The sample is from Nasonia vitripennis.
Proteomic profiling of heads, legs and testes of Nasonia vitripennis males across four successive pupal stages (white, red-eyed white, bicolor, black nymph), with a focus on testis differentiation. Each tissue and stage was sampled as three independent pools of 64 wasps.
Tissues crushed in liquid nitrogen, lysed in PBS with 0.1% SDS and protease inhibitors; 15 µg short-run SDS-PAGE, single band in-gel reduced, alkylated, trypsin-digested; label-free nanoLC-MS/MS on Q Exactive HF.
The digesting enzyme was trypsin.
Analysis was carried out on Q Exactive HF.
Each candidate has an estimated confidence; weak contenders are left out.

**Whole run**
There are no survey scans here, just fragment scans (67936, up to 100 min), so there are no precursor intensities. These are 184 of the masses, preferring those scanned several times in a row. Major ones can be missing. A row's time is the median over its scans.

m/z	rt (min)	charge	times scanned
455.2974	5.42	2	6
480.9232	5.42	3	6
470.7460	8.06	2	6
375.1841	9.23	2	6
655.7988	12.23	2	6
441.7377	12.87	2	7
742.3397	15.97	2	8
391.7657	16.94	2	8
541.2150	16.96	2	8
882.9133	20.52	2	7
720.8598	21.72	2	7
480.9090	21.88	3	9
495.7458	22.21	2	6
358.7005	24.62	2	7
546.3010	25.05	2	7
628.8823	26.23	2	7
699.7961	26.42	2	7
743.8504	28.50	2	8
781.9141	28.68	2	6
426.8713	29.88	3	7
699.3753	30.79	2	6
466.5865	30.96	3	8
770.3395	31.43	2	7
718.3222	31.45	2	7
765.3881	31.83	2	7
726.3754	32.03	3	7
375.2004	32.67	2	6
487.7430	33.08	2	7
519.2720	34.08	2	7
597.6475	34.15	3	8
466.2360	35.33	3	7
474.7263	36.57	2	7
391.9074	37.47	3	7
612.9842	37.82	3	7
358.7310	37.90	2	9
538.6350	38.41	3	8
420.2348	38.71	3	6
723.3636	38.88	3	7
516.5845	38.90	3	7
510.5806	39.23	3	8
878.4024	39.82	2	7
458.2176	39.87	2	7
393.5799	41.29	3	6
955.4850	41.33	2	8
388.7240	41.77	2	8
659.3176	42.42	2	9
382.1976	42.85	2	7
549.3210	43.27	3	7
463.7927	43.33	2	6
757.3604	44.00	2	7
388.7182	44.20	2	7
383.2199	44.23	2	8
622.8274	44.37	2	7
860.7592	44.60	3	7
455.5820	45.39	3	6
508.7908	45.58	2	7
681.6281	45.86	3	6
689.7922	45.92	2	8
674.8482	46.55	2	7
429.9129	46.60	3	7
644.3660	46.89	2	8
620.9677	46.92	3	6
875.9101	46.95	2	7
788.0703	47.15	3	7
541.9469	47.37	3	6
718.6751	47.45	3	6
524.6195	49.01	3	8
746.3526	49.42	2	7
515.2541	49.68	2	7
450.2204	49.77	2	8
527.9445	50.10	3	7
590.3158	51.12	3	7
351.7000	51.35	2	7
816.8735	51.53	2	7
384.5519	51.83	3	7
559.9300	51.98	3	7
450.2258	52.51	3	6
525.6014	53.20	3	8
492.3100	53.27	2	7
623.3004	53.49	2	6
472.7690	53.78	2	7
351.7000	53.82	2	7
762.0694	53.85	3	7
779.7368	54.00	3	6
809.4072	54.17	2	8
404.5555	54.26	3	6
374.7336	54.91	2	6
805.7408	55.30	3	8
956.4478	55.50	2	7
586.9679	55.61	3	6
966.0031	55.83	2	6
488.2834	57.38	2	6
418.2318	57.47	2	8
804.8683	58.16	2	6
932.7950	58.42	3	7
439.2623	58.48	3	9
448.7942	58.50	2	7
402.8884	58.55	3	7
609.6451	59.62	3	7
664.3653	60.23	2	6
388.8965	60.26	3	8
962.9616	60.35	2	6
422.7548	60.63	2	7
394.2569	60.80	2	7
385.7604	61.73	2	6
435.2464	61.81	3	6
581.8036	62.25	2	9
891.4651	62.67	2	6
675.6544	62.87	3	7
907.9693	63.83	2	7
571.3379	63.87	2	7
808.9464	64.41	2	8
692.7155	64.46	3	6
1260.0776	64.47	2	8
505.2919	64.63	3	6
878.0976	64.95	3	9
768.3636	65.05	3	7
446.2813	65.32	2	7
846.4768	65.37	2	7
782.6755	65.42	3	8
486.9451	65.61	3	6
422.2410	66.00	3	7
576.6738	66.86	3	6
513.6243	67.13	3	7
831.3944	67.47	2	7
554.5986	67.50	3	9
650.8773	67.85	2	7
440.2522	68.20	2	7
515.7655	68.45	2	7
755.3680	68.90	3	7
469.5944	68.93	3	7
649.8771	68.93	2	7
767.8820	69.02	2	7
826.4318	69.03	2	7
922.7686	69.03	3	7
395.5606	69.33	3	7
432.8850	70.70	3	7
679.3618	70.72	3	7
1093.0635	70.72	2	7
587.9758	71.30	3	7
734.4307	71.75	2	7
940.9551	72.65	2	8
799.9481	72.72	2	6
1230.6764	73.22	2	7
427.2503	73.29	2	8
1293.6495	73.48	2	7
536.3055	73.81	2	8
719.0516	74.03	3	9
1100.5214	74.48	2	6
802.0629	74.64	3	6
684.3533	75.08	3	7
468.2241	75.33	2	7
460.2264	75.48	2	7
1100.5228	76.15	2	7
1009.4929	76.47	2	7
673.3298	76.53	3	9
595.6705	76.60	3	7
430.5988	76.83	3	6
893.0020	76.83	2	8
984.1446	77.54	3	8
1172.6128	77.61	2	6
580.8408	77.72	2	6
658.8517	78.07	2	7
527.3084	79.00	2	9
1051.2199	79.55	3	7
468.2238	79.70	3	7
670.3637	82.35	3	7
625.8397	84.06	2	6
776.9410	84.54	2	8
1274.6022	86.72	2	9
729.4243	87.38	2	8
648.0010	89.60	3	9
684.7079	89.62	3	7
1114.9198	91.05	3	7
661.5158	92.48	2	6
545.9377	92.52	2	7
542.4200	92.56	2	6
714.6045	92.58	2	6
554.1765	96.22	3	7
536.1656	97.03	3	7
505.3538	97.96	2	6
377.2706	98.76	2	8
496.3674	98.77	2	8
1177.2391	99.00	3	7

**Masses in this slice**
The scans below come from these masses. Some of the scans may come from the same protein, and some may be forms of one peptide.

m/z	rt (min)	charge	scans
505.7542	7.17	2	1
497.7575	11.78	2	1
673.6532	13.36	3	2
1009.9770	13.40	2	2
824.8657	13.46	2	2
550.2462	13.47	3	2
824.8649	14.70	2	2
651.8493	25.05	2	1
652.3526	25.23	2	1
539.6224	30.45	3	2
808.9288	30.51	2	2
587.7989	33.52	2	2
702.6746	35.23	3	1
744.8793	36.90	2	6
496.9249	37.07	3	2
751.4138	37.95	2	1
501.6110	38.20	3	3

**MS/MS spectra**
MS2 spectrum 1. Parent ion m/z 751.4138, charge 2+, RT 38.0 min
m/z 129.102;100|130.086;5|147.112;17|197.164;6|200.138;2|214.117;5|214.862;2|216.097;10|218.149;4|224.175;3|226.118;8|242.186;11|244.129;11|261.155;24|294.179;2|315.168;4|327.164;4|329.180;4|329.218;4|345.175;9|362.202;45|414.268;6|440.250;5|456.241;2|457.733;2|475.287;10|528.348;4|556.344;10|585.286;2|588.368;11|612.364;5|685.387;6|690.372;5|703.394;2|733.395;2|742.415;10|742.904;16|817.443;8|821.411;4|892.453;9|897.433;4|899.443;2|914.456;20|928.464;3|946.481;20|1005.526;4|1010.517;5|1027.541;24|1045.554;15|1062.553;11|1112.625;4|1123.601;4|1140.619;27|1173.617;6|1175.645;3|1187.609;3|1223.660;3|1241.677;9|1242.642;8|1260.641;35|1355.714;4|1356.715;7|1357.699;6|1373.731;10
Explained peaks: 147.112: y1+ | 261.155: y2+ | 362.202: y3+ | 475.287: y4+ | 588.368: y5+ | 703.394: y6+ | 817.443: y7+ | 946.481: y8+ | 1045.554: y9+ | 1173.617: y10+ | 1260.641: y11+ | 1373.731: y12+ | 242.186: b2+ | 329.218: b3+ | 556.344: b5+ | 685.387: b6+ | 914.456: b8+ | 457.733: b8++ | 1027.541: b9+ | 1140.619: b10+ | 1241.677: b11+ | 1355.714: b12+ | 129.102: y1-H2O+ | 130.086: y1-NH3+ | 244.129: y2-NH3+ | 345.175: y3-NH3+ | 928.464: y8-H2O+ | 1242.642: y11-H2O+ | 1356.715: y12-NH3+ | 224.175: b2-H2O+ | 440.250: b4-NH3+ | 897.433: b8-NH3+ | 1010.517: b9-NH3+ | 1123.601: b10-NH3+ | 1223.660: b11-H2O+ | 528.348: a5+ | 1112.625: a10+ | 742.415: prec-H2O++ | 742.904: prec-NH3++ | 216.097: internal SQ | 315.168: internal SQV | 456.241: internal NDLI
Putative IDs: {"KLSQVENDLITNK": 0.99}
From: Tropomyosin-1 (100113505, A0A7M7TD49)
Probable co-eluting peptide: KAEIGIAMGSGTAVAK (2+, m/z 752.41): 200.138: b2+ | 218.149: y2+ | 329.180: b3+ | 690.372: y8+ | 821.411: y9+ | 892.453: y10+ | 1062.553: y12+ | 1175.645: y13+ | 1187.609: b13+

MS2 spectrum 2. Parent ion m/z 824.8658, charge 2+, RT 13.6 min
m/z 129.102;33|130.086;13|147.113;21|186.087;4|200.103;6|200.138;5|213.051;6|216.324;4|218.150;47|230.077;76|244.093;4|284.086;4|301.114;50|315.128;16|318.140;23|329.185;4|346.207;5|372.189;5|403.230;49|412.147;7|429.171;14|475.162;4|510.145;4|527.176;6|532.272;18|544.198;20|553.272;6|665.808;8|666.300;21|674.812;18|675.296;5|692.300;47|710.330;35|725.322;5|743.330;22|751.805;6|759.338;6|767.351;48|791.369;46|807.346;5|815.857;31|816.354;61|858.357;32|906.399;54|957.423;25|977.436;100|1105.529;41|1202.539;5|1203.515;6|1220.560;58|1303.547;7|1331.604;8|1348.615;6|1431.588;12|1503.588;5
Explained peaks: 147.113: y1+ | 218.150: y2+ | 346.207: y3+ | 403.230: y4+ | 532.272: y5+ | 692.300: y6+ | 791.369: y7+ | 906.399: y8+ | 977.436: y9+ | 1105.529: y10+ | 553.272: y10++ | 1220.560: y11+ | 1348.615: y12+ | 674.812: y12++ | 710.330: y13++ | 767.351: y14++ | 230.077: b2+ | 301.114: b3+ | 429.171: b4+ | 544.198: b5+ | 743.330: b7+ | 858.357: b8+ | 957.423: b9+ | 1431.588: b13+ | 751.805: b14++ | 129.102: y1-H2O+ | 130.086: y1-NH3+ | 200.138: y2-H2O+ | 329.185: y3-NH3+ | 1202.539: y11-H2O+ | 1331.604: y12-NH3+ | 665.808: y12-H2O++ | 666.300: y12-NH3++ | 213.051: b2-NH3+ | 284.086: b3-NH3+ | 412.147: b4-NH3+ | 527.176: b5-NH3+ | 725.322: b7-H2O+ | 815.857: prec-H2O++ | 816.354: prec-NH3++ | 186.087: internal NA | 200.103: internal AQ | 244.093: internal QD | 315.128: internal AQD | 372.189: internal QDK | 475.162: internal C(+57.02)EGQ
Putative IDs: {"DNAQDKADVC(+57.02)EGQAK": 0.99}
From: Tropomyosin-1 (100113505, A0A7M7TD49)

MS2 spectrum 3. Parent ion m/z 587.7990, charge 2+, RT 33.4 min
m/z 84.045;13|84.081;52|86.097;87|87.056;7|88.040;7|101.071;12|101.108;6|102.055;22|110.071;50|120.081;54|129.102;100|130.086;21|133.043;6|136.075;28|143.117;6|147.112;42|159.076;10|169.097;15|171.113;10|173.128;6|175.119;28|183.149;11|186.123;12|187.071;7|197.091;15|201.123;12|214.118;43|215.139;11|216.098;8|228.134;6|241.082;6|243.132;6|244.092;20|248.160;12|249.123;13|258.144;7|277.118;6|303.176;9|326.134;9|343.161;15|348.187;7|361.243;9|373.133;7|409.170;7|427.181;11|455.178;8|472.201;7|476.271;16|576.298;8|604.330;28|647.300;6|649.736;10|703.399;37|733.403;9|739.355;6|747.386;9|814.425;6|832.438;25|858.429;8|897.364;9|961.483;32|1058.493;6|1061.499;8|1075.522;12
Explained peaks: 147.112: y1+ | 248.160: y2+ | 361.243: y3+ | 476.271: y4+ | 604.330: y5+ | 703.399: y6+ | 832.438: y7+ | 961.483: y8+ | 1075.522: y9+ | 214.118: b2+ | 343.161: b3+ | 472.201: b4+ | 129.102: y1-H2O+ | 130.086: y1-NH3+ | 814.425: y7-H2O+ | 1058.493: y9-NH3+ | 197.091: b2-NH3+ | 326.134: b3-NH3+ | 455.178: b4-NH3+ | 186.123: a2+ | 215.139: internal LT | 216.098: internal NE-CO | 228.134: internal VQ | 244.092: internal NE | 373.133: internal NEE | 84.045: immonium E-H2O | 84.081: immonium K-NH3 | 86.097: immonium L/I | 87.056: immonium N | 88.040: immonium D | 101.071: immonium Q | 101.108: immonium K | 102.055: immonium E
Putative IDs: {"VNEEVQDLTK": 0.99}
From: Tropomyosin-1 (100113505, A0A7M7TD49)

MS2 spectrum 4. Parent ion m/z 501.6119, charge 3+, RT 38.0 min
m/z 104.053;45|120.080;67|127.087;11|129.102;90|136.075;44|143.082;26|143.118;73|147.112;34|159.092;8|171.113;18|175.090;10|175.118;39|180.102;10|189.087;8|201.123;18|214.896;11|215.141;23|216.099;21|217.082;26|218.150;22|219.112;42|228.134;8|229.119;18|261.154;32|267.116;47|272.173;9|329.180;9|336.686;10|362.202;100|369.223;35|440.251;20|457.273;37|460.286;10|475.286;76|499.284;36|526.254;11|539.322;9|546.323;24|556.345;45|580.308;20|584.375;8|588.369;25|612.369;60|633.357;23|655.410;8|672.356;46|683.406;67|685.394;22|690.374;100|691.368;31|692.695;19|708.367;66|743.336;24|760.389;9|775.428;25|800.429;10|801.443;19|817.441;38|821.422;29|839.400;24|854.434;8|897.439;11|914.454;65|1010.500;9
Explained peaks: 147.112: y1+ | 261.154: y2+ | 362.202: y3+ | 475.286: y4+ | 588.369: y5+ | 817.441: y7+ | 457.273: b4+ | 556.345: b5+ | 685.394: b6+ | 914.454: b8+ | 129.102: y1-H2O+ | 440.251: b4-NH3+ | 539.322: b5-NH3+ | 897.439: b8-NH3+ | 1010.500: b9-NH3+ | 329.180: internal LSQ
Putative IDs: {"KLSQVENDLITNK selected as M+1": 0.99}
From: Tropomyosin-1 (100113505, A0A7M7TD49)

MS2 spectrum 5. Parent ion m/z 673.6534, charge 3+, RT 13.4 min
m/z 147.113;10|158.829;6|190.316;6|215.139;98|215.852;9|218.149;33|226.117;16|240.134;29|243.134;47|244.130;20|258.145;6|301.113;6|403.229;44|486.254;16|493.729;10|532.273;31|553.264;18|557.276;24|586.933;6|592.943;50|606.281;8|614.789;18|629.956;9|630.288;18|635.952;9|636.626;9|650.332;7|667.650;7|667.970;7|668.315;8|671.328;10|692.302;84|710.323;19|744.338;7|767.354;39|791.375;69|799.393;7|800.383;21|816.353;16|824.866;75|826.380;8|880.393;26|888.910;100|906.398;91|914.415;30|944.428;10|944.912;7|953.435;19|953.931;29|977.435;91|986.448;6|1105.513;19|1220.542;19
Compared with scan 2, the neutral mass is about 370.22 Da heavier. Recurring here: that scan's y7+, y8+, y9+, y10+, y10++, y11+, y13++ and y14++. Moved by the same mass: scan 2's b3+ to 671.328 (b6+ here), b4+ to 799.393 (b7+ here), b5+ to 914.415 (b8+ here).
Explained peaks: 147.113: y1+ | 218.149: y2+ | 403.229: y4+ | 532.273: y5+ | 692.302: y6+ | 791.375: y7+ | 906.398: y8+ | 977.435: y9+ | 1105.513: y10+ | 553.264: y10++ | 1220.542: y11+ | 710.323: y13++ | 767.354: y14++ | 824.866: y15++ | 888.910: y16++ | 592.943: y16+++ | 953.435: y17++ | 635.952: y17+++ | 243.134: b2+ | 486.254: b4+ | 671.328: b6+ | 799.393: b7+ | 914.415: b8+ | 557.276: b10++ | 614.789: b11++ | 744.338: b13++ | 816.353: y15-NH3++ | 880.393: y16-NH3++ | 944.428: y17-H2O++ | 944.912: y17-NH3++ | 606.281: b11-NH3++ | 215.139: a2+ | 667.650: prec-H2O+++ | 667.970: prec-NH3+++ | 240.134: internal EK-H2O | 244.130: internal KD | 258.145: internal EK | 301.113: internal DNA | 953.931: y17++ M+1
Putative IDs: {"LEKDNAQDKADVC(+57.02)EGQAK": 0.99}
From: Tropomyosin-1 (100113505, A0A7M7TD49)

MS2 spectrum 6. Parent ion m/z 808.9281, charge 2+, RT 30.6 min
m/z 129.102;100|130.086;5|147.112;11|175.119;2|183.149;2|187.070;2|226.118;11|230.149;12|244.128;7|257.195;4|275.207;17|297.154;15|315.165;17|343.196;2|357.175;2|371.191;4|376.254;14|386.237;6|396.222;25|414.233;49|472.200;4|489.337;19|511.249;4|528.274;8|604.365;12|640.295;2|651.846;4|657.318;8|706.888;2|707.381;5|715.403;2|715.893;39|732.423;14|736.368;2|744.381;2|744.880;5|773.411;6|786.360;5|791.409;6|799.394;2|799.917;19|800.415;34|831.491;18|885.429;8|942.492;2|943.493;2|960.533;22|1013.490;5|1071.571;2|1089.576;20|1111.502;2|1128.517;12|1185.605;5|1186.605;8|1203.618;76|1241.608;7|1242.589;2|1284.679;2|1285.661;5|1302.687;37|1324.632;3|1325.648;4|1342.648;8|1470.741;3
Explained peaks: 147.112: y1+ | 275.207: y2+ | 376.254: y3+ | 489.337: y4+ | 604.365: y5+ | 732.423: y6+ | 831.491: y7+ | 960.533: y8+ | 1089.576: y9+ | 1203.618: y10+ | 1302.687: y11+ | 651.846: y11++ | 715.893: y12++ | 773.411: y13++ | 187.070: b2+ | 315.165: b3+ | 414.233: b4+ | 528.274: b5+ | 657.318: b6+ | 786.360: b7+ | 885.429: b8+ | 1013.490: b9+ | 1128.517: b10+ | 1241.608: b11+ | 1342.648: b12+ | 1470.741: b13+ | 129.102: y1-H2O+ | 130.086: y1-NH3+ | 257.195: y2-H2O+ | 715.403: y6-NH3+ | 1071.571: y9-H2O+ | 1185.605: y10-H2O+ | 1284.679: y11-H2O+ | 1285.661: y11-NH3+ | 706.888: y12-H2O++ | 707.381: y12-NH3++ | 297.154: b3-H2O+ | 396.222: b4-H2O+ | 511.249: b5-NH3+ | 640.295: b6-NH3+ | 1324.632: b12-H2O+ | 386.237: a4+ | 799.917: prec-H2O++ | 800.415: prec-NH3++ | 230.149: internal TK | 244.128: internal DK | 343.196: internal DKV | 357.175: internal EVQ | 472.200: internal VNEE
Putative IDs: {"ADKVNEEVQDLTKK": 0.99}
From: Tropomyosin-1 (100113505, A0A7M7TD49)

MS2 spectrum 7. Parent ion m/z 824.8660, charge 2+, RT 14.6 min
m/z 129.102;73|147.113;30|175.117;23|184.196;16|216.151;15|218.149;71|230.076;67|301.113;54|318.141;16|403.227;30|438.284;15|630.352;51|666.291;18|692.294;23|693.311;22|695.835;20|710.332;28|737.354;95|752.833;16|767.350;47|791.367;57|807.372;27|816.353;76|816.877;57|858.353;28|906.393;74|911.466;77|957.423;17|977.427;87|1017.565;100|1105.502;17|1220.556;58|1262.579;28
Same precursor as scan 2. Recurring here: that scan's y4+, y6+, y7+, y8+, y9+, y11+, y13++ and y14++.
Explained peaks: 147.113: y1+ | 218.149: y2+ | 403.227: y4+ | 692.294: y6+ | 791.367: y7+ | 906.393: y8+ | 977.427: y9+ | 1220.556: y11+ | 710.332: y13++ | 767.350: y14++ | 230.076: b2+ | 301.113: b3+ | 858.353: b8+ | 957.423: b9+ | 129.102: y1-H2O+ | 666.291: y12-NH3++ | 816.353: prec-NH3++
Putative IDs: {"DNAQDKADVC(+57.02)EGQAK": 0.99}
From: Tropomyosin-1 (100113505, A0A7M7TD49)

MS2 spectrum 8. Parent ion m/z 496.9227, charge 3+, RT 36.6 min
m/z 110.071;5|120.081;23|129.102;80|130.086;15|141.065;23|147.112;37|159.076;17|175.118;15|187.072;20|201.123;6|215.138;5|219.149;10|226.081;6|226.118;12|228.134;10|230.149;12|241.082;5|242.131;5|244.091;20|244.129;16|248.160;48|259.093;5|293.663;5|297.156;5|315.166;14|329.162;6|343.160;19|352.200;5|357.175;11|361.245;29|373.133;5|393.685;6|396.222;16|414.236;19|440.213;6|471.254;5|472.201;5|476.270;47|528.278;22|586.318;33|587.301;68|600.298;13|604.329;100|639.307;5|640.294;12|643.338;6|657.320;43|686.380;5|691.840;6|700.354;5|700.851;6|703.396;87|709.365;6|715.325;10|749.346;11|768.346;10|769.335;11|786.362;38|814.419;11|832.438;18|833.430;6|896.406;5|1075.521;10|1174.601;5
Against scan 6, this peptide measures about 128.10 Da lighter. The peaks in common include that scan's b2+, b3+, b4+, b5+, b6+, b7+ and y1+. Moved by the same mass: scan 6's y3+ to 248.160 (y2+ here), y4+ to 361.245 (y3+ here), y5+ to 476.270 (y4+ here), y6+ to 604.329 (y5+ here), y7+ to 703.396 (y6+ here).
Explained peaks: 147.112: y1+ | 248.160: y2+ | 361.245: y3+ | 476.270: y4+ | 604.329: y5+ | 703.396: y6+ | 352.200: y6++ | 832.438: y7+ | 1075.521: y9+ | 1174.601: y10+ | 709.365: y12++ | 187.072: b2+ | 315.166: b3+ | 414.236: b4+ | 528.278: b5+ | 657.320: b6+ | 329.162: b6++ | 786.362: b7+ | 393.685: b7++ | 129.102: y1-H2O+ | 130.086: y1-NH3+ | 230.149: y2-H2O+ | 586.318: y5-H2O+ | 587.301: y5-NH3+ | 293.663: y5-H2O++ | 686.380: y6-NH3+ | 814.419: y7-H2O+ | 643.338: y11-NH3++ | 700.354: y12-H2O++ | 700.851: y12-NH3++ | 297.156: b3-H2O+ | 396.222: b4-H2O+ | 639.307: b6-H2O+ | 640.294: b6-NH3+ | 768.346: b7-H2O+ | 769.335: b7-NH3+ | 159.076: a2+ | 215.138: internal LT | 226.081: internal NE-H2O | 228.134: internal VQ | 241.082: internal EE-H2O | 244.091: internal NE | 244.129: internal DK | 259.093: internal EE | 343.160: internal VNE | 357.175: internal EVQ | 373.133: internal NEE | 471.254: internal KVNE | 472.201: internal VNEE
Putative IDs: {"ADKVNEEVQDLTK": 0.99}
From: Tropomyosin-1 (100113505, A0A7M7TD49)

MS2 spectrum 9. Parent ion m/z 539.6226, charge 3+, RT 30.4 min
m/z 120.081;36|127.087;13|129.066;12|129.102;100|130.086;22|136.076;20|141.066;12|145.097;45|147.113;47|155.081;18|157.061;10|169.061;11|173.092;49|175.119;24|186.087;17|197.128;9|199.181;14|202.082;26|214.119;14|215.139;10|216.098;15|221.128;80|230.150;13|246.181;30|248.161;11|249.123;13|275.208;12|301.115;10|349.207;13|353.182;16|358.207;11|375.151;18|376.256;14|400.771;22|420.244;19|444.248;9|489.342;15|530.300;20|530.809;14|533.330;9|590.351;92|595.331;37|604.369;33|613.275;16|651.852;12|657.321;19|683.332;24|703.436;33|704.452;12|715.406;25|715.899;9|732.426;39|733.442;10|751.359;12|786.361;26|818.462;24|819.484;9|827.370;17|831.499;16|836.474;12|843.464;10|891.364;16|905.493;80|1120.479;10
Same neutral mass as scan 6, at another charge and at about the same time. The peaks in common include that scan's y2+, y3+, y4+, y5+, y6+, y7+, y11++ and y12++.
Explained peaks: 147.113: y1+ | 275.208: y2+ | 376.256: y3+ | 489.342: y4+ | 604.369: y5+ | 732.426: y6+ | 831.499: y7+ | 651.852: y11++ | 715.899: y12++ | 657.321: b6+ | 786.361: b7+ | 129.102: y1-H2O+ | 130.086: y1-NH3+ | 715.406: y6-NH3+ | 358.207: y6-NH3++ | 169.061: b2-H2O+
Putative IDs: {"ADKVNEEVQDLTKK": 0.99}
From: Tropomyosin-1 (100113505, A0A7M7TD49)

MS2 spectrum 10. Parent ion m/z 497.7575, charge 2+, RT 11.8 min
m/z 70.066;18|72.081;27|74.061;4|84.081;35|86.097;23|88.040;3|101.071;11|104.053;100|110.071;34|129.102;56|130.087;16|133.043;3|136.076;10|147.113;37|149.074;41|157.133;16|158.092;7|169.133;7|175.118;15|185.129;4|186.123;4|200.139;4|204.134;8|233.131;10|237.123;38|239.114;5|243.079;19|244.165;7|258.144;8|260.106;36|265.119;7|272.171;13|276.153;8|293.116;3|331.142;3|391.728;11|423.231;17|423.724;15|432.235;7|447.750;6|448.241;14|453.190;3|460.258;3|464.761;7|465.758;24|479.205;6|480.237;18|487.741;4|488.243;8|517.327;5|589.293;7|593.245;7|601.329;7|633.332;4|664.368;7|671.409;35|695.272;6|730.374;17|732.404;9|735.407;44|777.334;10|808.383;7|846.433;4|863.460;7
Explained peaks: 147.113: y1+ | 276.153: y2+ | 517.327: y4+ | 664.368: y5+ | 735.407: y6+ | 863.460: y7+ | 432.235: y7++ | 260.106: b2+ | 331.142: b3+ | 129.102: y1-H2O+ | 130.087: y1-NH3+ | 258.144: y2-H2O+ | 671.409: y6-CH4SO+ | 846.433: y7-NH3+ | 423.231: y7-H2O++ | 423.724: y7-NH3++ | 243.079: b2-NH3+ | 465.758: prec-CH4SO++ | 460.258: internal AM(+15.99)KL | 84.081: immonium K-NH3 | 86.097: immonium L/I | 101.071: immonium Q | 104.053: immonium M
Putative IDs: {"MQAM(+15.99)KLEK": 0.99}
From: Tropomyosin-1 (100113505, A0A7M7TD49)

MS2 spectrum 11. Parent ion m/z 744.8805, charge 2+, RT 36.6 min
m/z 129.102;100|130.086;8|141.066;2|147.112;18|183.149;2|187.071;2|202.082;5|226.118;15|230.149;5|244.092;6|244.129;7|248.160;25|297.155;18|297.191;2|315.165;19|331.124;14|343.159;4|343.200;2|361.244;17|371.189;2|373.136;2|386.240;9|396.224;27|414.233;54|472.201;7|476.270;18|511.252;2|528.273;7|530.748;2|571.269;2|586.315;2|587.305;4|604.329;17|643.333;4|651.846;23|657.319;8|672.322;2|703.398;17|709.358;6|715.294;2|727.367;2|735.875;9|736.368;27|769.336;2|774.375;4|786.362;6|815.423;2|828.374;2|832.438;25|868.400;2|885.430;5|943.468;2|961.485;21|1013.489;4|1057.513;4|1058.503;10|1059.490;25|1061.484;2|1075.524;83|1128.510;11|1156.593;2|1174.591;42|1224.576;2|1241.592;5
Same neutral mass as scan 8, at another charge and at about the same time. The peaks in common include scan 8's y3+, y4+, y5+, y6+, y7+, y9+, y10+ and y12++.
Explained peaks: 147.112: y1+ | 248.160: y2+ | 361.244: y3+ | 476.270: y4+ | 604.329: y5+ | 703.398: y6+ | 832.438: y7+ | 961.485: y8+ | 1075.524: y9+ | 1174.591: y10+ | 651.846: y11++ | 709.358: y12++ | 187.071: b2+ | 315.165: b3+ | 414.233: b4+ | 528.273: b5+ | 657.319: b6+ | 786.362: b7+ | 885.430: b8+ | 1013.489: b9+ | 1128.510: b10+ | 1241.592: b11+ | 129.102: y1-H2O+ | 130.086: y1-NH3+ | 230.149: y2-H2O+ | 586.315: y5-H2O+ | 587.305: y5-NH3+ | 343.200: y6-H2O++ | 943.468: y8-H2O+ | 1057.513: y9-H2O+ | 1058.503: y9-NH3+ | 643.333: y11-NH3++ | 297.155: b3-H2O+ | 396.224: b4-H2O+ | 511.252: b5-NH3+ | 769.336: b7-NH3+ | 868.400: b8-NH3+ | 1224.576: b11-NH3+ | 386.240: a4+ | 735.875: prec-H2O++ | 736.368: prec-NH3++ | 244.092: internal NE | 244.129: internal DK | 343.159: internal VNE | 373.136: internal NEE | 472.201: internal VNEE
Putative IDs: {"ADKVNEEVQDLTK": 0.99}
From: Tropomyosin-1 (100113505, A0A7M7TD49)

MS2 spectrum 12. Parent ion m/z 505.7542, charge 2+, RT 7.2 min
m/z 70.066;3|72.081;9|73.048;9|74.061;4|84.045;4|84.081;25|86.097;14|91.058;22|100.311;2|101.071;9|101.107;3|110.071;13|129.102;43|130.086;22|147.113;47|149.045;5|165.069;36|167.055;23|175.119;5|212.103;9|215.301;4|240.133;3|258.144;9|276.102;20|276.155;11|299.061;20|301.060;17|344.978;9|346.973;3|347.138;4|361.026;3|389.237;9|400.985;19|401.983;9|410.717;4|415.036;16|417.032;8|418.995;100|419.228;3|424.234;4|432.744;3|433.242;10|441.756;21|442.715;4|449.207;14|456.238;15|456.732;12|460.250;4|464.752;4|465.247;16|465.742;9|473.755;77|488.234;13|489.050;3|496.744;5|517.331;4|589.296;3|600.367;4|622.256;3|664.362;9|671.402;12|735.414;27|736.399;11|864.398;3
Compared with scan 10, this peptide measures about 15.99 Da heavier. Shared peaks include scan 10's y1+, y2+, y4+, y5+ and y6+. Moved by the same mass: that scan's b2+ to 276.102, b3+ to 347.138.
Explained peaks: 147.113: y1+ | 276.155: y2+ | 389.237: y3+ | 517.331: y4+ | 664.362: y5+ | 735.414: y6+ | 276.102: b2+ | 347.138: b3+ | 864.398: b7+ | 129.102: y1-H2O+ | 130.086: y1-NH3+ | 258.144: y2-H2O+ | 600.367: y5-CH4SO+ | 212.103: b2-CH4SO+ | 473.755: prec-CH4SO++ | 496.744: prec-H2O++ | 84.045: immonium E-H2O | 84.081: immonium K-NH3 | 86.097: immonium L/I | 101.071: immonium Q | 101.107: immonium K
Putative IDs: {"M(+15.99)QAM(+15.99)KLEK": 0.99}
From: Tropomyosin-1 (100113505, A0A7M7TD49)

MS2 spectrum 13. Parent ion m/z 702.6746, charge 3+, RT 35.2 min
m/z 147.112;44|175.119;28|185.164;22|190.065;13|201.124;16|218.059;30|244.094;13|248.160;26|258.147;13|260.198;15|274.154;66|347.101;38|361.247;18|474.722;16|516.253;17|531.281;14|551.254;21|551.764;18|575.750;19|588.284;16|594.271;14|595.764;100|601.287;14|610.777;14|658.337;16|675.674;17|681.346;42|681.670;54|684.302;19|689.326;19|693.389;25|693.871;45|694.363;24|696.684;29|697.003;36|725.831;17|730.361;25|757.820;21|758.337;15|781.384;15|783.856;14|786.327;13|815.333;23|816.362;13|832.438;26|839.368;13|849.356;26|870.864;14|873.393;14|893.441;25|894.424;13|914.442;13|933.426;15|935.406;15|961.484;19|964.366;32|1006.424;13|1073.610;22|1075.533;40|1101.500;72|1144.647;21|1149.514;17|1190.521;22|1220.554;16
Against scan 11, this peptide measures about 617.26 Da heavier. Shared peaks include scan 11's y1+, y2+, y3+, y7+, y8+ and y9+.
Explained peaks: 147.112: y1+ | 248.160: y2+ | 361.247: y3+ | 832.438: y7+ | 961.484: y8+ | 1075.533: y9+ | 516.253: b9++ | 873.393: b15++ | 786.327: b7-H2O+ | 681.346: prec-CH4SO+++ | 696.684: prec-H2O+++ | 697.003: prec-NH3+++
Putative IDs: {"EANM(+15.99)RADKVNEEVQDLTK": 0.90}
From: Tropomyosin-1 (100113505, A0A7M7TD49)

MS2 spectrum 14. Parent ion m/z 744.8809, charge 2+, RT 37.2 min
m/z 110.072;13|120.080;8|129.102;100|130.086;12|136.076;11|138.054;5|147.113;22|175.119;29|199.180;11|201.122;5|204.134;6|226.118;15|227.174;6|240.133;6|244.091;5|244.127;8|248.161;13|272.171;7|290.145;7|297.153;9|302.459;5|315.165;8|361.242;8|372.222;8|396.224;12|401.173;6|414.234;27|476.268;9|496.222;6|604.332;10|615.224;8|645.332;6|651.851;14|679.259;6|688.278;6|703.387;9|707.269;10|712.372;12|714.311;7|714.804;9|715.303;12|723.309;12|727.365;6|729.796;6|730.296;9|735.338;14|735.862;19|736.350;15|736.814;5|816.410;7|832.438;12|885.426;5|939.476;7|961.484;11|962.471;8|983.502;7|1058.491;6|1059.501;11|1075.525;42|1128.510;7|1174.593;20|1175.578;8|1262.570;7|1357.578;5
Same precursor as scan 11. The peaks in common include that scan's y4+, y5+, y6+, y7+, y8+, y9+, y10+ and y11++.
Explained peaks: 147.113: y1+ | 248.161: y2+ | 361.242: y3+ | 476.268: y4+ | 604.332: y5+ | 703.387: y6+ | 832.438: y7+ | 961.484: y8+ | 1075.525: y9+ | 1174.593: y10+ | 651.851: y11++ | 315.165: b3+ | 414.234: b4+ | 885.426: b8+ | 1128.510: b10+ | 129.102: y1-H2O+ | 130.086: y1-NH3+ | 1058.491: y9-NH3+ | 297.153: b3-H2O+ | 396.224: b4-H2O+ | 735.862: prec-H2O++
Putative IDs: {"ADKVNEEVQDLTK": 0.99}
From: Tropomyosin-1 (100113505, A0A7M7TD49)

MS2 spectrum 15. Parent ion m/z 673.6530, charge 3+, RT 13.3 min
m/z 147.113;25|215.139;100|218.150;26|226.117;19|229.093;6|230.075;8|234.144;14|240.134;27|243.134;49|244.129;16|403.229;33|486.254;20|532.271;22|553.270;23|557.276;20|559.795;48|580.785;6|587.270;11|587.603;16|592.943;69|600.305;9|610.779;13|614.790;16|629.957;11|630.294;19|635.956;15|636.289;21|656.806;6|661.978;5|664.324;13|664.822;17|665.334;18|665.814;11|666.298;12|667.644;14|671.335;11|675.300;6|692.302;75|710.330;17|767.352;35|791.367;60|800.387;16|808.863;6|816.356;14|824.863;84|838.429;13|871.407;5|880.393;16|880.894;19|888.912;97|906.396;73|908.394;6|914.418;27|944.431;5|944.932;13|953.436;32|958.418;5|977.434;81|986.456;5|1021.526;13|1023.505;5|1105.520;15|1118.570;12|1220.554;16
The same precursor as scan 5 and at about the same time. Recurring here: that scan's y11+, y13++, y14++, y15++, y16++, y16+++, y17++ and y17+++.
Explained peaks: 147.113: y1+ | 218.150: y2+ | 403.229: y4+ | 532.271: y5+ | 692.302: y6+ | 791.367: y7+ | 906.396: y8+ | 977.434: y9+ | 1105.520: y10+ | 553.270: y10++ | 1220.554: y11+ | 610.779: y11++ | 710.330: y13++ | 767.352: y14++ | 824.863: y15++ | 888.912: y16++ | 592.943: y16+++ | 953.436: y17++ | 635.956: y17+++ | 243.134: b2+ | 486.254: b4+ | 671.335: b6+ | 914.418: b8+ | 557.276: b10++ | 614.790: b11++ | 664.324: b12++ | 808.863: b14++ | 666.298: y12-NH3++ | 816.356: y15-NH3++ | 880.393: y16-NH3++ | 944.431: y17-H2O++ | 215.139: a2+ | 667.644: prec-H2O+++ | 230.075: internal DN | 244.129: internal KD | 636.289: y17+++ M+1 | 664.822: b12++ M+1 | 880.894: y16-NH3++ M+1
Putative IDs: {"LEKDNAQDKADVC(+57.02)EGQAK": 0.99}
From: Tropomyosin-1 (100113505, A0A7M7TD49)

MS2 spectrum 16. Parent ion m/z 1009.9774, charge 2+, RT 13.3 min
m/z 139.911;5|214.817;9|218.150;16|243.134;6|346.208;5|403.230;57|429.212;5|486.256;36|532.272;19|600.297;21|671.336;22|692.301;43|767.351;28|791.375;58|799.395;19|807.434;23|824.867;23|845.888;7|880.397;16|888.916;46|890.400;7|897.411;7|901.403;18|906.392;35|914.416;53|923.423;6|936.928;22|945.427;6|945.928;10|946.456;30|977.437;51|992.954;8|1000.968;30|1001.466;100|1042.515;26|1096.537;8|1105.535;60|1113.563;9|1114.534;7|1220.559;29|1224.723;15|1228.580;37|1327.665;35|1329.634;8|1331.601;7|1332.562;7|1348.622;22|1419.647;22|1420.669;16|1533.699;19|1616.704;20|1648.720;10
The same neutral mass as scan 5, in a different charge state and at about the same time. Recurring here: that scan's y7+, y8+, y9+, y10+, y11+, y14++, y15++ and y16++.
Explained peaks: 218.150: y2+ | 346.208: y3+ | 403.230: y4+ | 532.272: y5+ | 692.301: y6+ | 791.375: y7+ | 906.392: y8+ | 977.437: y9+ | 1105.535: y10+ | 1220.559: y11+ | 1348.622: y12+ | 1419.647: y13+ | 1533.699: y14+ | 767.351: y14++ | 1648.720: y15+ | 824.867: y15++ | 888.916: y16++ | 243.134: b2+ | 486.256: b4+ | 600.297: b5+ | 671.336: b6+ | 799.395: b7+ | 914.416: b8+ | 1042.515: b9+ | 1113.563: b10+ | 1228.580: b11+ | 1327.665: b12+ | 1616.704: b14+ | 901.403: b16++ | 936.928: b17++ | 1331.601: y12-NH3+ | 880.397: y16-NH3++ | 1096.537: b10-NH3+ | 1000.968: prec-H2O++ | 1001.466: prec-NH3++ | 429.212: internal KDNA
Putative IDs: {"LEKDNAQDKADVC(+57.02)EGQAK": 0.99}
From: Tropomyosin-1 (100113505, A0A7M7TD49)

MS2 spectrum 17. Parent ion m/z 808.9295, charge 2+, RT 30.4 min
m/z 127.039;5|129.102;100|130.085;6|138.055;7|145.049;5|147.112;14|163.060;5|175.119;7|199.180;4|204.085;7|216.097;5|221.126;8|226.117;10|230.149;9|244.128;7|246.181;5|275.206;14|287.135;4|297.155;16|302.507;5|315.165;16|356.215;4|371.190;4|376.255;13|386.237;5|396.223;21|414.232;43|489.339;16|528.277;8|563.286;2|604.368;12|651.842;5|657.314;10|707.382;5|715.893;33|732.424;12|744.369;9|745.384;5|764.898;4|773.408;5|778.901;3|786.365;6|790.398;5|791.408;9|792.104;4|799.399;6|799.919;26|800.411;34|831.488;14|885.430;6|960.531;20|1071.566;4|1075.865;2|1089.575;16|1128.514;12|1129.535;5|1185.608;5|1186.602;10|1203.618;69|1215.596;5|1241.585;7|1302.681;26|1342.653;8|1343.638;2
Same neutral mass as scan 9, at another charge and at about the same time. Recurring here: that scan's y2+, y3+, y4+, y5+, y6+, y7+, y11++ and y12++.
Explained peaks: 147.112: y1+ | 275.206: y2+ | 376.255: y3+ | 489.339: y4+ | 604.368: y5+ | 732.424: y6+ | 831.488: y7+ | 960.531: y8+ | 1089.575: y9+ | 1203.618: y10+ | 1302.681: y11+ | 651.842: y11++ | 715.893: y12++ | 773.408: y13++ | 315.165: b3+ | 414.232: b4+ | 528.277: b5+ | 657.314: b6+ | 786.365: b7+ | 885.430: b8+ | 1128.514: b10+ | 1241.585: b11+ | 1342.653: b12+ | 129.102: y1-H2O+ | 130.085: y1-NH3+ | 1071.566: y9-H2O+ | 1185.608: y10-H2O+ | 1186.602: y10-NH3+ | 707.382: y12-NH3++ | 764.898: y13-NH3++ | 297.155: b3-H2O+ | 396.223: b4-H2O+ | 386.237: a4+ | 799.919: prec-H2O++ | 800.411: prec-NH3++ | 230.149: internal TK | 244.128: internal DK
Putative IDs: {"ADKVNEEVQDLTKK": 0.99}
From: Tropomyosin-1 (100113505, A0A7M7TD49)

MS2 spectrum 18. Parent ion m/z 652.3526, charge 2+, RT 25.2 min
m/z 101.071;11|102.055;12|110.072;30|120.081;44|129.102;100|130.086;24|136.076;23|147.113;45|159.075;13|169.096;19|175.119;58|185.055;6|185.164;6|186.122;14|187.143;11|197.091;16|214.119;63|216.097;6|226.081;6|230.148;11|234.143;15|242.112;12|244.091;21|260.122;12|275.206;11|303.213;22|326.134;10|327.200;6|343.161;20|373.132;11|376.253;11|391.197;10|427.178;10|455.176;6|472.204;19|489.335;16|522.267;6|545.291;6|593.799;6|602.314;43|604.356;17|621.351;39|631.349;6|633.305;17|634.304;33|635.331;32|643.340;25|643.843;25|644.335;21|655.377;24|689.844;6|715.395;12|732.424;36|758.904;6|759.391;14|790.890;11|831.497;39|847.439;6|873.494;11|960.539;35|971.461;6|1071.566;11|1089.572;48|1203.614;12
Explained peaks: 147.113: y1+ | 275.206: y2+ | 376.253: y3+ | 489.335: y4+ | 604.356: y5+ | 732.424: y6+ | 831.497: y7+ | 960.539: y8+ | 1089.572: y9+ | 545.291: y9++ | 1203.614: y10+ | 602.314: y10++ | 214.119: b2+ | 343.161: b3+ | 472.204: b4+ | 129.102: y1-H2O+ | 130.086: y1-NH3+ | 715.395: y6-NH3+ | 1071.566: y9-H2O+ | 593.799: y10-NH3++ | 197.091: b2-NH3+ | 326.134: b3-NH3+ | 455.176: b4-NH3+ | 186.122: a2+ | 643.340: prec-NH3++ | 216.097: internal NE-CO | 226.081: internal NE-H2O | 230.148: internal TK | 244.091: internal NE | 373.132: internal NEE | 101.071: immonium Q | 102.055: immonium E | 643.843: prec-NH3++ M+1
Putative IDs: {"VNEEVQDLTKK selected as M+1": 0.99}
From: Tropomyosin-1 (100113505, A0A7M7TD49)

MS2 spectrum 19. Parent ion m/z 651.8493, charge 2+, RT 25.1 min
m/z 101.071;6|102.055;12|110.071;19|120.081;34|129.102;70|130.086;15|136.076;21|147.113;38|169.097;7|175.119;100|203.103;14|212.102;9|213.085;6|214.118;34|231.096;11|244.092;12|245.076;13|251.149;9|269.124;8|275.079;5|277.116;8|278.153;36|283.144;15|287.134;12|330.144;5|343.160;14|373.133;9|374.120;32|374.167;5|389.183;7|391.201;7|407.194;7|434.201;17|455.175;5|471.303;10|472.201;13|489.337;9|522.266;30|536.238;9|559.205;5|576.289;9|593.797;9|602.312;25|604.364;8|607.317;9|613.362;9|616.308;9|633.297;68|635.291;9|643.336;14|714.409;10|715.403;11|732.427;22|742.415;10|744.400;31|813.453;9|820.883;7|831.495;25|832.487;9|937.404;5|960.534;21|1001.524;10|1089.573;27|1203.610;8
Relative to scan 3, this peptide measures about 128.10 Da heavier. Shared peaks include scan 3's b2+, b3+, b4+ and y1+. Moved by the same mass: that scan's y3+ to 489.337 (y4+ here), y4+ to 604.364 (y5+ here), y5+ to 732.427 (y6+ here), y6+ to 831.495 (y7+ here), y7+ to 960.534 (y8+ here).
Explained peaks: 147.113: y1+ | 489.337: y4+ | 604.364: y5+ | 732.427: y6+ | 831.495: y7+ | 960.534: y8+ | 1089.573: y9+ | 1203.610: y10+ | 602.312: y10++ | 214.118: b2+ | 343.160: b3+ | 472.201: b4+ | 129.102: y1-H2O+ | 130.086: y1-NH3+ | 714.409: y6-H2O+ | 715.403: y6-NH3+ | 593.797: y10-NH3++ | 455.175: b4-NH3+ | 643.336: prec-NH3++ | 373.133: internal NEE | 101.071: immonium Q | 102.055: immonium E
Putative IDs: {"VNEEVQDLTKK": 0.99}
From: Tropomyosin-1 (100113505, A0A7M7TD49)

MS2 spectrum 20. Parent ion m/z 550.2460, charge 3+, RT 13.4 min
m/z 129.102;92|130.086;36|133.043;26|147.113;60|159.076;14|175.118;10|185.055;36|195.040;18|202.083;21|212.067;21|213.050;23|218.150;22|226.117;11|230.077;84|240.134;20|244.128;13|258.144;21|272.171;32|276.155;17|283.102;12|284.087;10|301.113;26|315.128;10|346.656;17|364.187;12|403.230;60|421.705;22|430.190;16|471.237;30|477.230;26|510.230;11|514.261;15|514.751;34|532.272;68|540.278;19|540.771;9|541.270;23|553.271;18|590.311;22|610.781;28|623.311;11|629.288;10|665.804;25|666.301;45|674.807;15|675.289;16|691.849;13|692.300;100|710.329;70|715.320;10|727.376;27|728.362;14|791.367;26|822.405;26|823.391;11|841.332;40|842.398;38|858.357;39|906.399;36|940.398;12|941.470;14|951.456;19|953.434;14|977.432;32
Same neutral mass as scan 2, at another charge and at about the same time. The peaks in common include that scan's y5+, y6+, y7+, y8+, y9+, y10++, y12++ and y13++.
Explained peaks: 147.113: y1+ | 218.150: y2+ | 403.230: y4+ | 532.272: y5+ | 692.300: y6+ | 346.656: y6++ | 791.367: y7+ | 906.399: y8+ | 977.432: y9+ | 553.271: y10++ | 610.781: y11++ | 674.807: y12++ | 710.329: y13++ | 230.077: b2+ | 301.113: b3+ | 858.357: b8+ | 129.102: y1-H2O+ | 130.086: y1-NH3+ | 514.261: y5-H2O+ | 665.804: y12-H2O++ | 666.301: y12-NH3++ | 212.067: b2-H2O+ | 213.050: b2-NH3+ | 283.102: b3-H2O+ | 284.087: b3-NH3+ | 841.332: b8-NH3+ | 940.398: b9-NH3+ | 202.083: a2+ | 244.128: internal DK | 315.128: internal AQD | 430.190: internal DKAD | 133.043: immonium C(cam)
Putative IDs: {"DNAQDKADVC(+57.02)EGQAK": 0.99}
From: Tropomyosin-1 (100113505, A0A7M7TD49)
Probable co-eluting peptide: ASVDHLSNEK (2+, m/z 550.27): 159.076: b2+ | 258.144: b3+ | 276.155: y2+ | 477.230: y4+ | 510.230: b5+ | 590.311: y5+ | 623.311: b6+ | 727.376: y6+ | 842.398: y7+ | 941.470: y8+ | 953.434: b9+

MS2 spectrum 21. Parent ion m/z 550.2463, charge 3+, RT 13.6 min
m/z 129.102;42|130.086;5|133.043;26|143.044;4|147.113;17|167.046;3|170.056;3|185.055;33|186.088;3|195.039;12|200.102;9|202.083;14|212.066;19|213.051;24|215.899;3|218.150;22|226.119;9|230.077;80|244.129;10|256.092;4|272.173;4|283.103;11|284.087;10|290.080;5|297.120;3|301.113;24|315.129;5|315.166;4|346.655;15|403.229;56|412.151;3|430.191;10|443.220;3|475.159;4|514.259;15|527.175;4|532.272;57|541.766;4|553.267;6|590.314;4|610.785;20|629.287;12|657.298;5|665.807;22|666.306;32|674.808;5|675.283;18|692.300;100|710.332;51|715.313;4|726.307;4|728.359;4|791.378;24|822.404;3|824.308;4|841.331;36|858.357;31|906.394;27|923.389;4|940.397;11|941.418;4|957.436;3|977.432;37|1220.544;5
The same neutral mass as scan 2, at another charge and at about the same time. Recurring here: that scan's y6+, y7+, y8+, y9+, y10++, y11+, y12++ and y13++.
Explained peaks: 147.113: y1+ | 218.150: y2+ | 403.229: y4+ | 532.272: y5+ | 692.300: y6+ | 346.655: y6++ | 791.378: y7+ | 906.394: y8+ | 977.432: y9+ | 553.267: y10++ | 1220.544: y11+ | 610.785: y11++ | 674.808: y12++ | 710.332: y13++ | 230.077: b2+ | 301.113: b3+ | 858.357: b8+ | 957.436: b9+ | 129.102: y1-H2O+ | 130.086: y1-NH3+ | 514.259: y5-H2O+ | 675.283: y6-NH3+ | 665.807: y12-H2O++ | 212.066: b2-H2O+ | 213.051: b2-NH3+ | 283.103: b3-H2O+ | 284.087: b3-NH3+ | 412.151: b4-NH3+ | 527.175: b5-NH3+ | 726.307: b7-NH3+ | 841.331: b8-NH3+ | 940.397: b9-NH3+ | 202.083: a2+ | 186.088: internal NA | 200.102: internal AQ | 244.129: internal DK | 290.080: internal C(+57.02)E | 315.129: internal AQD | 315.166: internal DKA | 430.191: internal DKAD | 475.159: internal C(+57.02)EGQ | 133.043: immonium C(cam) | 666.306: y12-H2O++ M+1
Putative IDs: {"DNAQDKADVC(+57.02)EGQAK": 0.99}
From: Tropomyosin-1 (100113505, A0A7M7TD49)

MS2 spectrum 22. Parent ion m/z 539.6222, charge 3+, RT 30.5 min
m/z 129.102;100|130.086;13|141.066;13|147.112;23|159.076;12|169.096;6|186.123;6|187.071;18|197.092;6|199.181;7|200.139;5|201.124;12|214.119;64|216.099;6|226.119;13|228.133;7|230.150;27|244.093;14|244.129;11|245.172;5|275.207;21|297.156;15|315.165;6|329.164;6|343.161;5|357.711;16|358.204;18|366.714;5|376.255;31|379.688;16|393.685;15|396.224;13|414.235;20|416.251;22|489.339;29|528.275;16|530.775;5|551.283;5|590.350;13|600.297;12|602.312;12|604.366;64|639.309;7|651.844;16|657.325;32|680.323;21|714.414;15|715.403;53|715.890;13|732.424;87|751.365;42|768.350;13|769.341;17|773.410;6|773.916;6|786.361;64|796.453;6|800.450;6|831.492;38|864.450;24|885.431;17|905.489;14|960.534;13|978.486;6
Same neutral mass as scan 17, at another charge and at about the same time. Shared peaks include scan 17's y4+, y5+, y6+, y7+, y8+, y11++, y12++ and y13++.
Explained peaks: 147.112: y1+ | 275.207: y2+ | 376.255: y3+ | 489.339: y4+ | 245.172: y4++ | 604.366: y5+ | 732.424: y6+ | 366.714: y6++ | 831.492: y7+ | 416.251: y7++ | 960.534: y8+ | 602.312: y10++ | 651.844: y11++ | 715.890: y12++ | 773.410: y13++ | 187.071: b2+ | 315.165: b3+ | 414.235: b4+ | 528.275: b5+ | 657.325: b6+ | 329.164: b6++ | 786.361: b7+ | 393.685: b7++ | 885.431: b8+ | 129.102: y1-H2O+ | 130.086: y1-NH3+ | 714.414: y6-H2O+ | 715.403: y6-NH3+ | 357.711: y6-H2O++ | 358.204: y6-NH3++ | 297.156: b3-H2O+ | 396.224: b4-H2O+ | 639.309: b6-H2O+ | 768.350: b7-H2O+ | 769.341: b7-NH3+ | 159.076: a2+ | 186.123: internal VN-CO | 200.139: internal VQ-CO | 214.119: internal VN | 216.099: internal NE-CO | 228.133: internal VQ | 230.150: internal TK | 244.093: internal NE | 244.129: internal DK | 343.161: internal VNE | 773.916: y13++ M+1
Putative IDs: {"ADKVNEEVQDLTKK": 0.99}
From: Tropomyosin-1 (100113505, A0A7M7TD49)

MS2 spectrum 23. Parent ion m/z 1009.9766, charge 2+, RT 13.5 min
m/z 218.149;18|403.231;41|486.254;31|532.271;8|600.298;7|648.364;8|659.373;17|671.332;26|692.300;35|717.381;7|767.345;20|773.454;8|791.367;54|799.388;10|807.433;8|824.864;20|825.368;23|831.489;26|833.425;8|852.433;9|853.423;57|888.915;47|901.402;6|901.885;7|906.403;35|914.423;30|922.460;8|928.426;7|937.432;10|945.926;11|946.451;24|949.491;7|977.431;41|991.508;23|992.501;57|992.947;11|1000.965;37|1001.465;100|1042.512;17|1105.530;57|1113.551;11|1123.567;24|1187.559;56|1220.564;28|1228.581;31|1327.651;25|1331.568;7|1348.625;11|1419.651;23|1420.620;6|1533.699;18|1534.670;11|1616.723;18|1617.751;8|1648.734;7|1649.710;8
Same neutral mass as scan 5, in a different charge state and at about the same time. Shared peaks include scan 5's y7+, y8+, y9+, y10+, y11+, y14++, y15++ and y16++.
Explained peaks: 218.149: y2+ | 403.231: y4+ | 532.271: y5+ | 692.300: y6+ | 791.367: y7+ | 906.403: y8+ | 977.431: y9+ | 1105.530: y10+ | 1220.564: y11+ | 1348.625: y12+ | 1419.651: y13+ | 1533.699: y14+ | 767.345: y14++ | 1648.734: y15+ | 824.864: y15++ | 888.915: y16++ | 486.254: b4+ | 600.298: b5+ | 671.332: b6+ | 799.388: b7+ | 914.423: b8+ | 1042.512: b9+ | 1113.551: b10+ | 1228.581: b11+ | 1327.651: b12+ | 1616.723: b14+ | 901.402: b16++ | 1331.568: y12-NH3+ | 928.426: b17-NH3++ | 1000.965: prec-H2O++ | 1001.465: prec-NH3++ | 825.368: y15++ M+1
Putative IDs: {"LEKDNAQDKADVC(+57.02)EGQAK": 0.99}
From: Tropomyosin-1 (100113505, A0A7M7TD49)

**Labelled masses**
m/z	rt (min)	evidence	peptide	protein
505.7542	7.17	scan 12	M(+15.99)QAM(+15.99)KLEK	Tropomyosin-1 (A0A7M7TD49)
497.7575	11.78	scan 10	MQAM(+15.99)KLEK	Tropomyosin-1 (A0A7M7TD49)
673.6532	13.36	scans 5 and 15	LEKDNAQDKADVC(+57.02)EGQAK	Tropomyosin-1 (A0A7M7TD49)
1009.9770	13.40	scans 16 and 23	LEKDNAQDKADVC(+57.02)EGQAK	Tropomyosin-1 (A0A7M7TD49)
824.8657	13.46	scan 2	DNAQDKADVC(+57.02)EGQAK	Tropomyosin-1 (A0A7M7TD49)
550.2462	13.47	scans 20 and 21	DNAQDKADVC(+57.02)EGQAK	Tropomyosin-1 (A0A7M7TD49)
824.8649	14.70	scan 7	DNAQDKADVC(+57.02)EGQAK	Tropomyosin-1 (A0A7M7TD49)
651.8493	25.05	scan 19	VNEEVQDLTKK	Tropomyosin-1 (A0A7M7TD49)
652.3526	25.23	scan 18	VNEEVQDLTKK selected as M+1	Tropomyosin-1 (A0A7M7TD49)
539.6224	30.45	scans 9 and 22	ADKVNEEVQDLTKK	Tropomyosin-1 (A0A7M7TD49)
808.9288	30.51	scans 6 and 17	ADKVNEEVQDLTKK	Tropomyosin-1 (A0A7M7TD49)
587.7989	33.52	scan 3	VNEEVQDLTK	Tropomyosin-1 (A0A7M7TD49)
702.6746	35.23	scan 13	EANM(+15.99)RADKVNEEVQDLTK	Tropomyosin-1 (A0A7M7TD49)
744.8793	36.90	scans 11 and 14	ADKVNEEVQDLTK	Tropomyosin-1 (A0A7M7TD49)
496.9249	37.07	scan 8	ADKVNEEVQDLTK	Tropomyosin-1 (A0A7M7TD49)
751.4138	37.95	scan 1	KLSQVENDLITNK	Tropomyosin-1 (A0A7M7TD49)
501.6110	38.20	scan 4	KLSQVENDLITNK selected as M+1	Tropomyosin-1 (A0A7M7TD49)

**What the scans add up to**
- Scans 1, 2, 3, 4, 5, 6, 7, 8, 9, 10, 11, 12, 13, 14, 15, 16, 17, 18, 19, 20, 21, 22 and 23: 9 peptides of Tropomyosin-1 (100113505, A0A7M7TD49). These scans cover residues 8-61 of its 284 residues.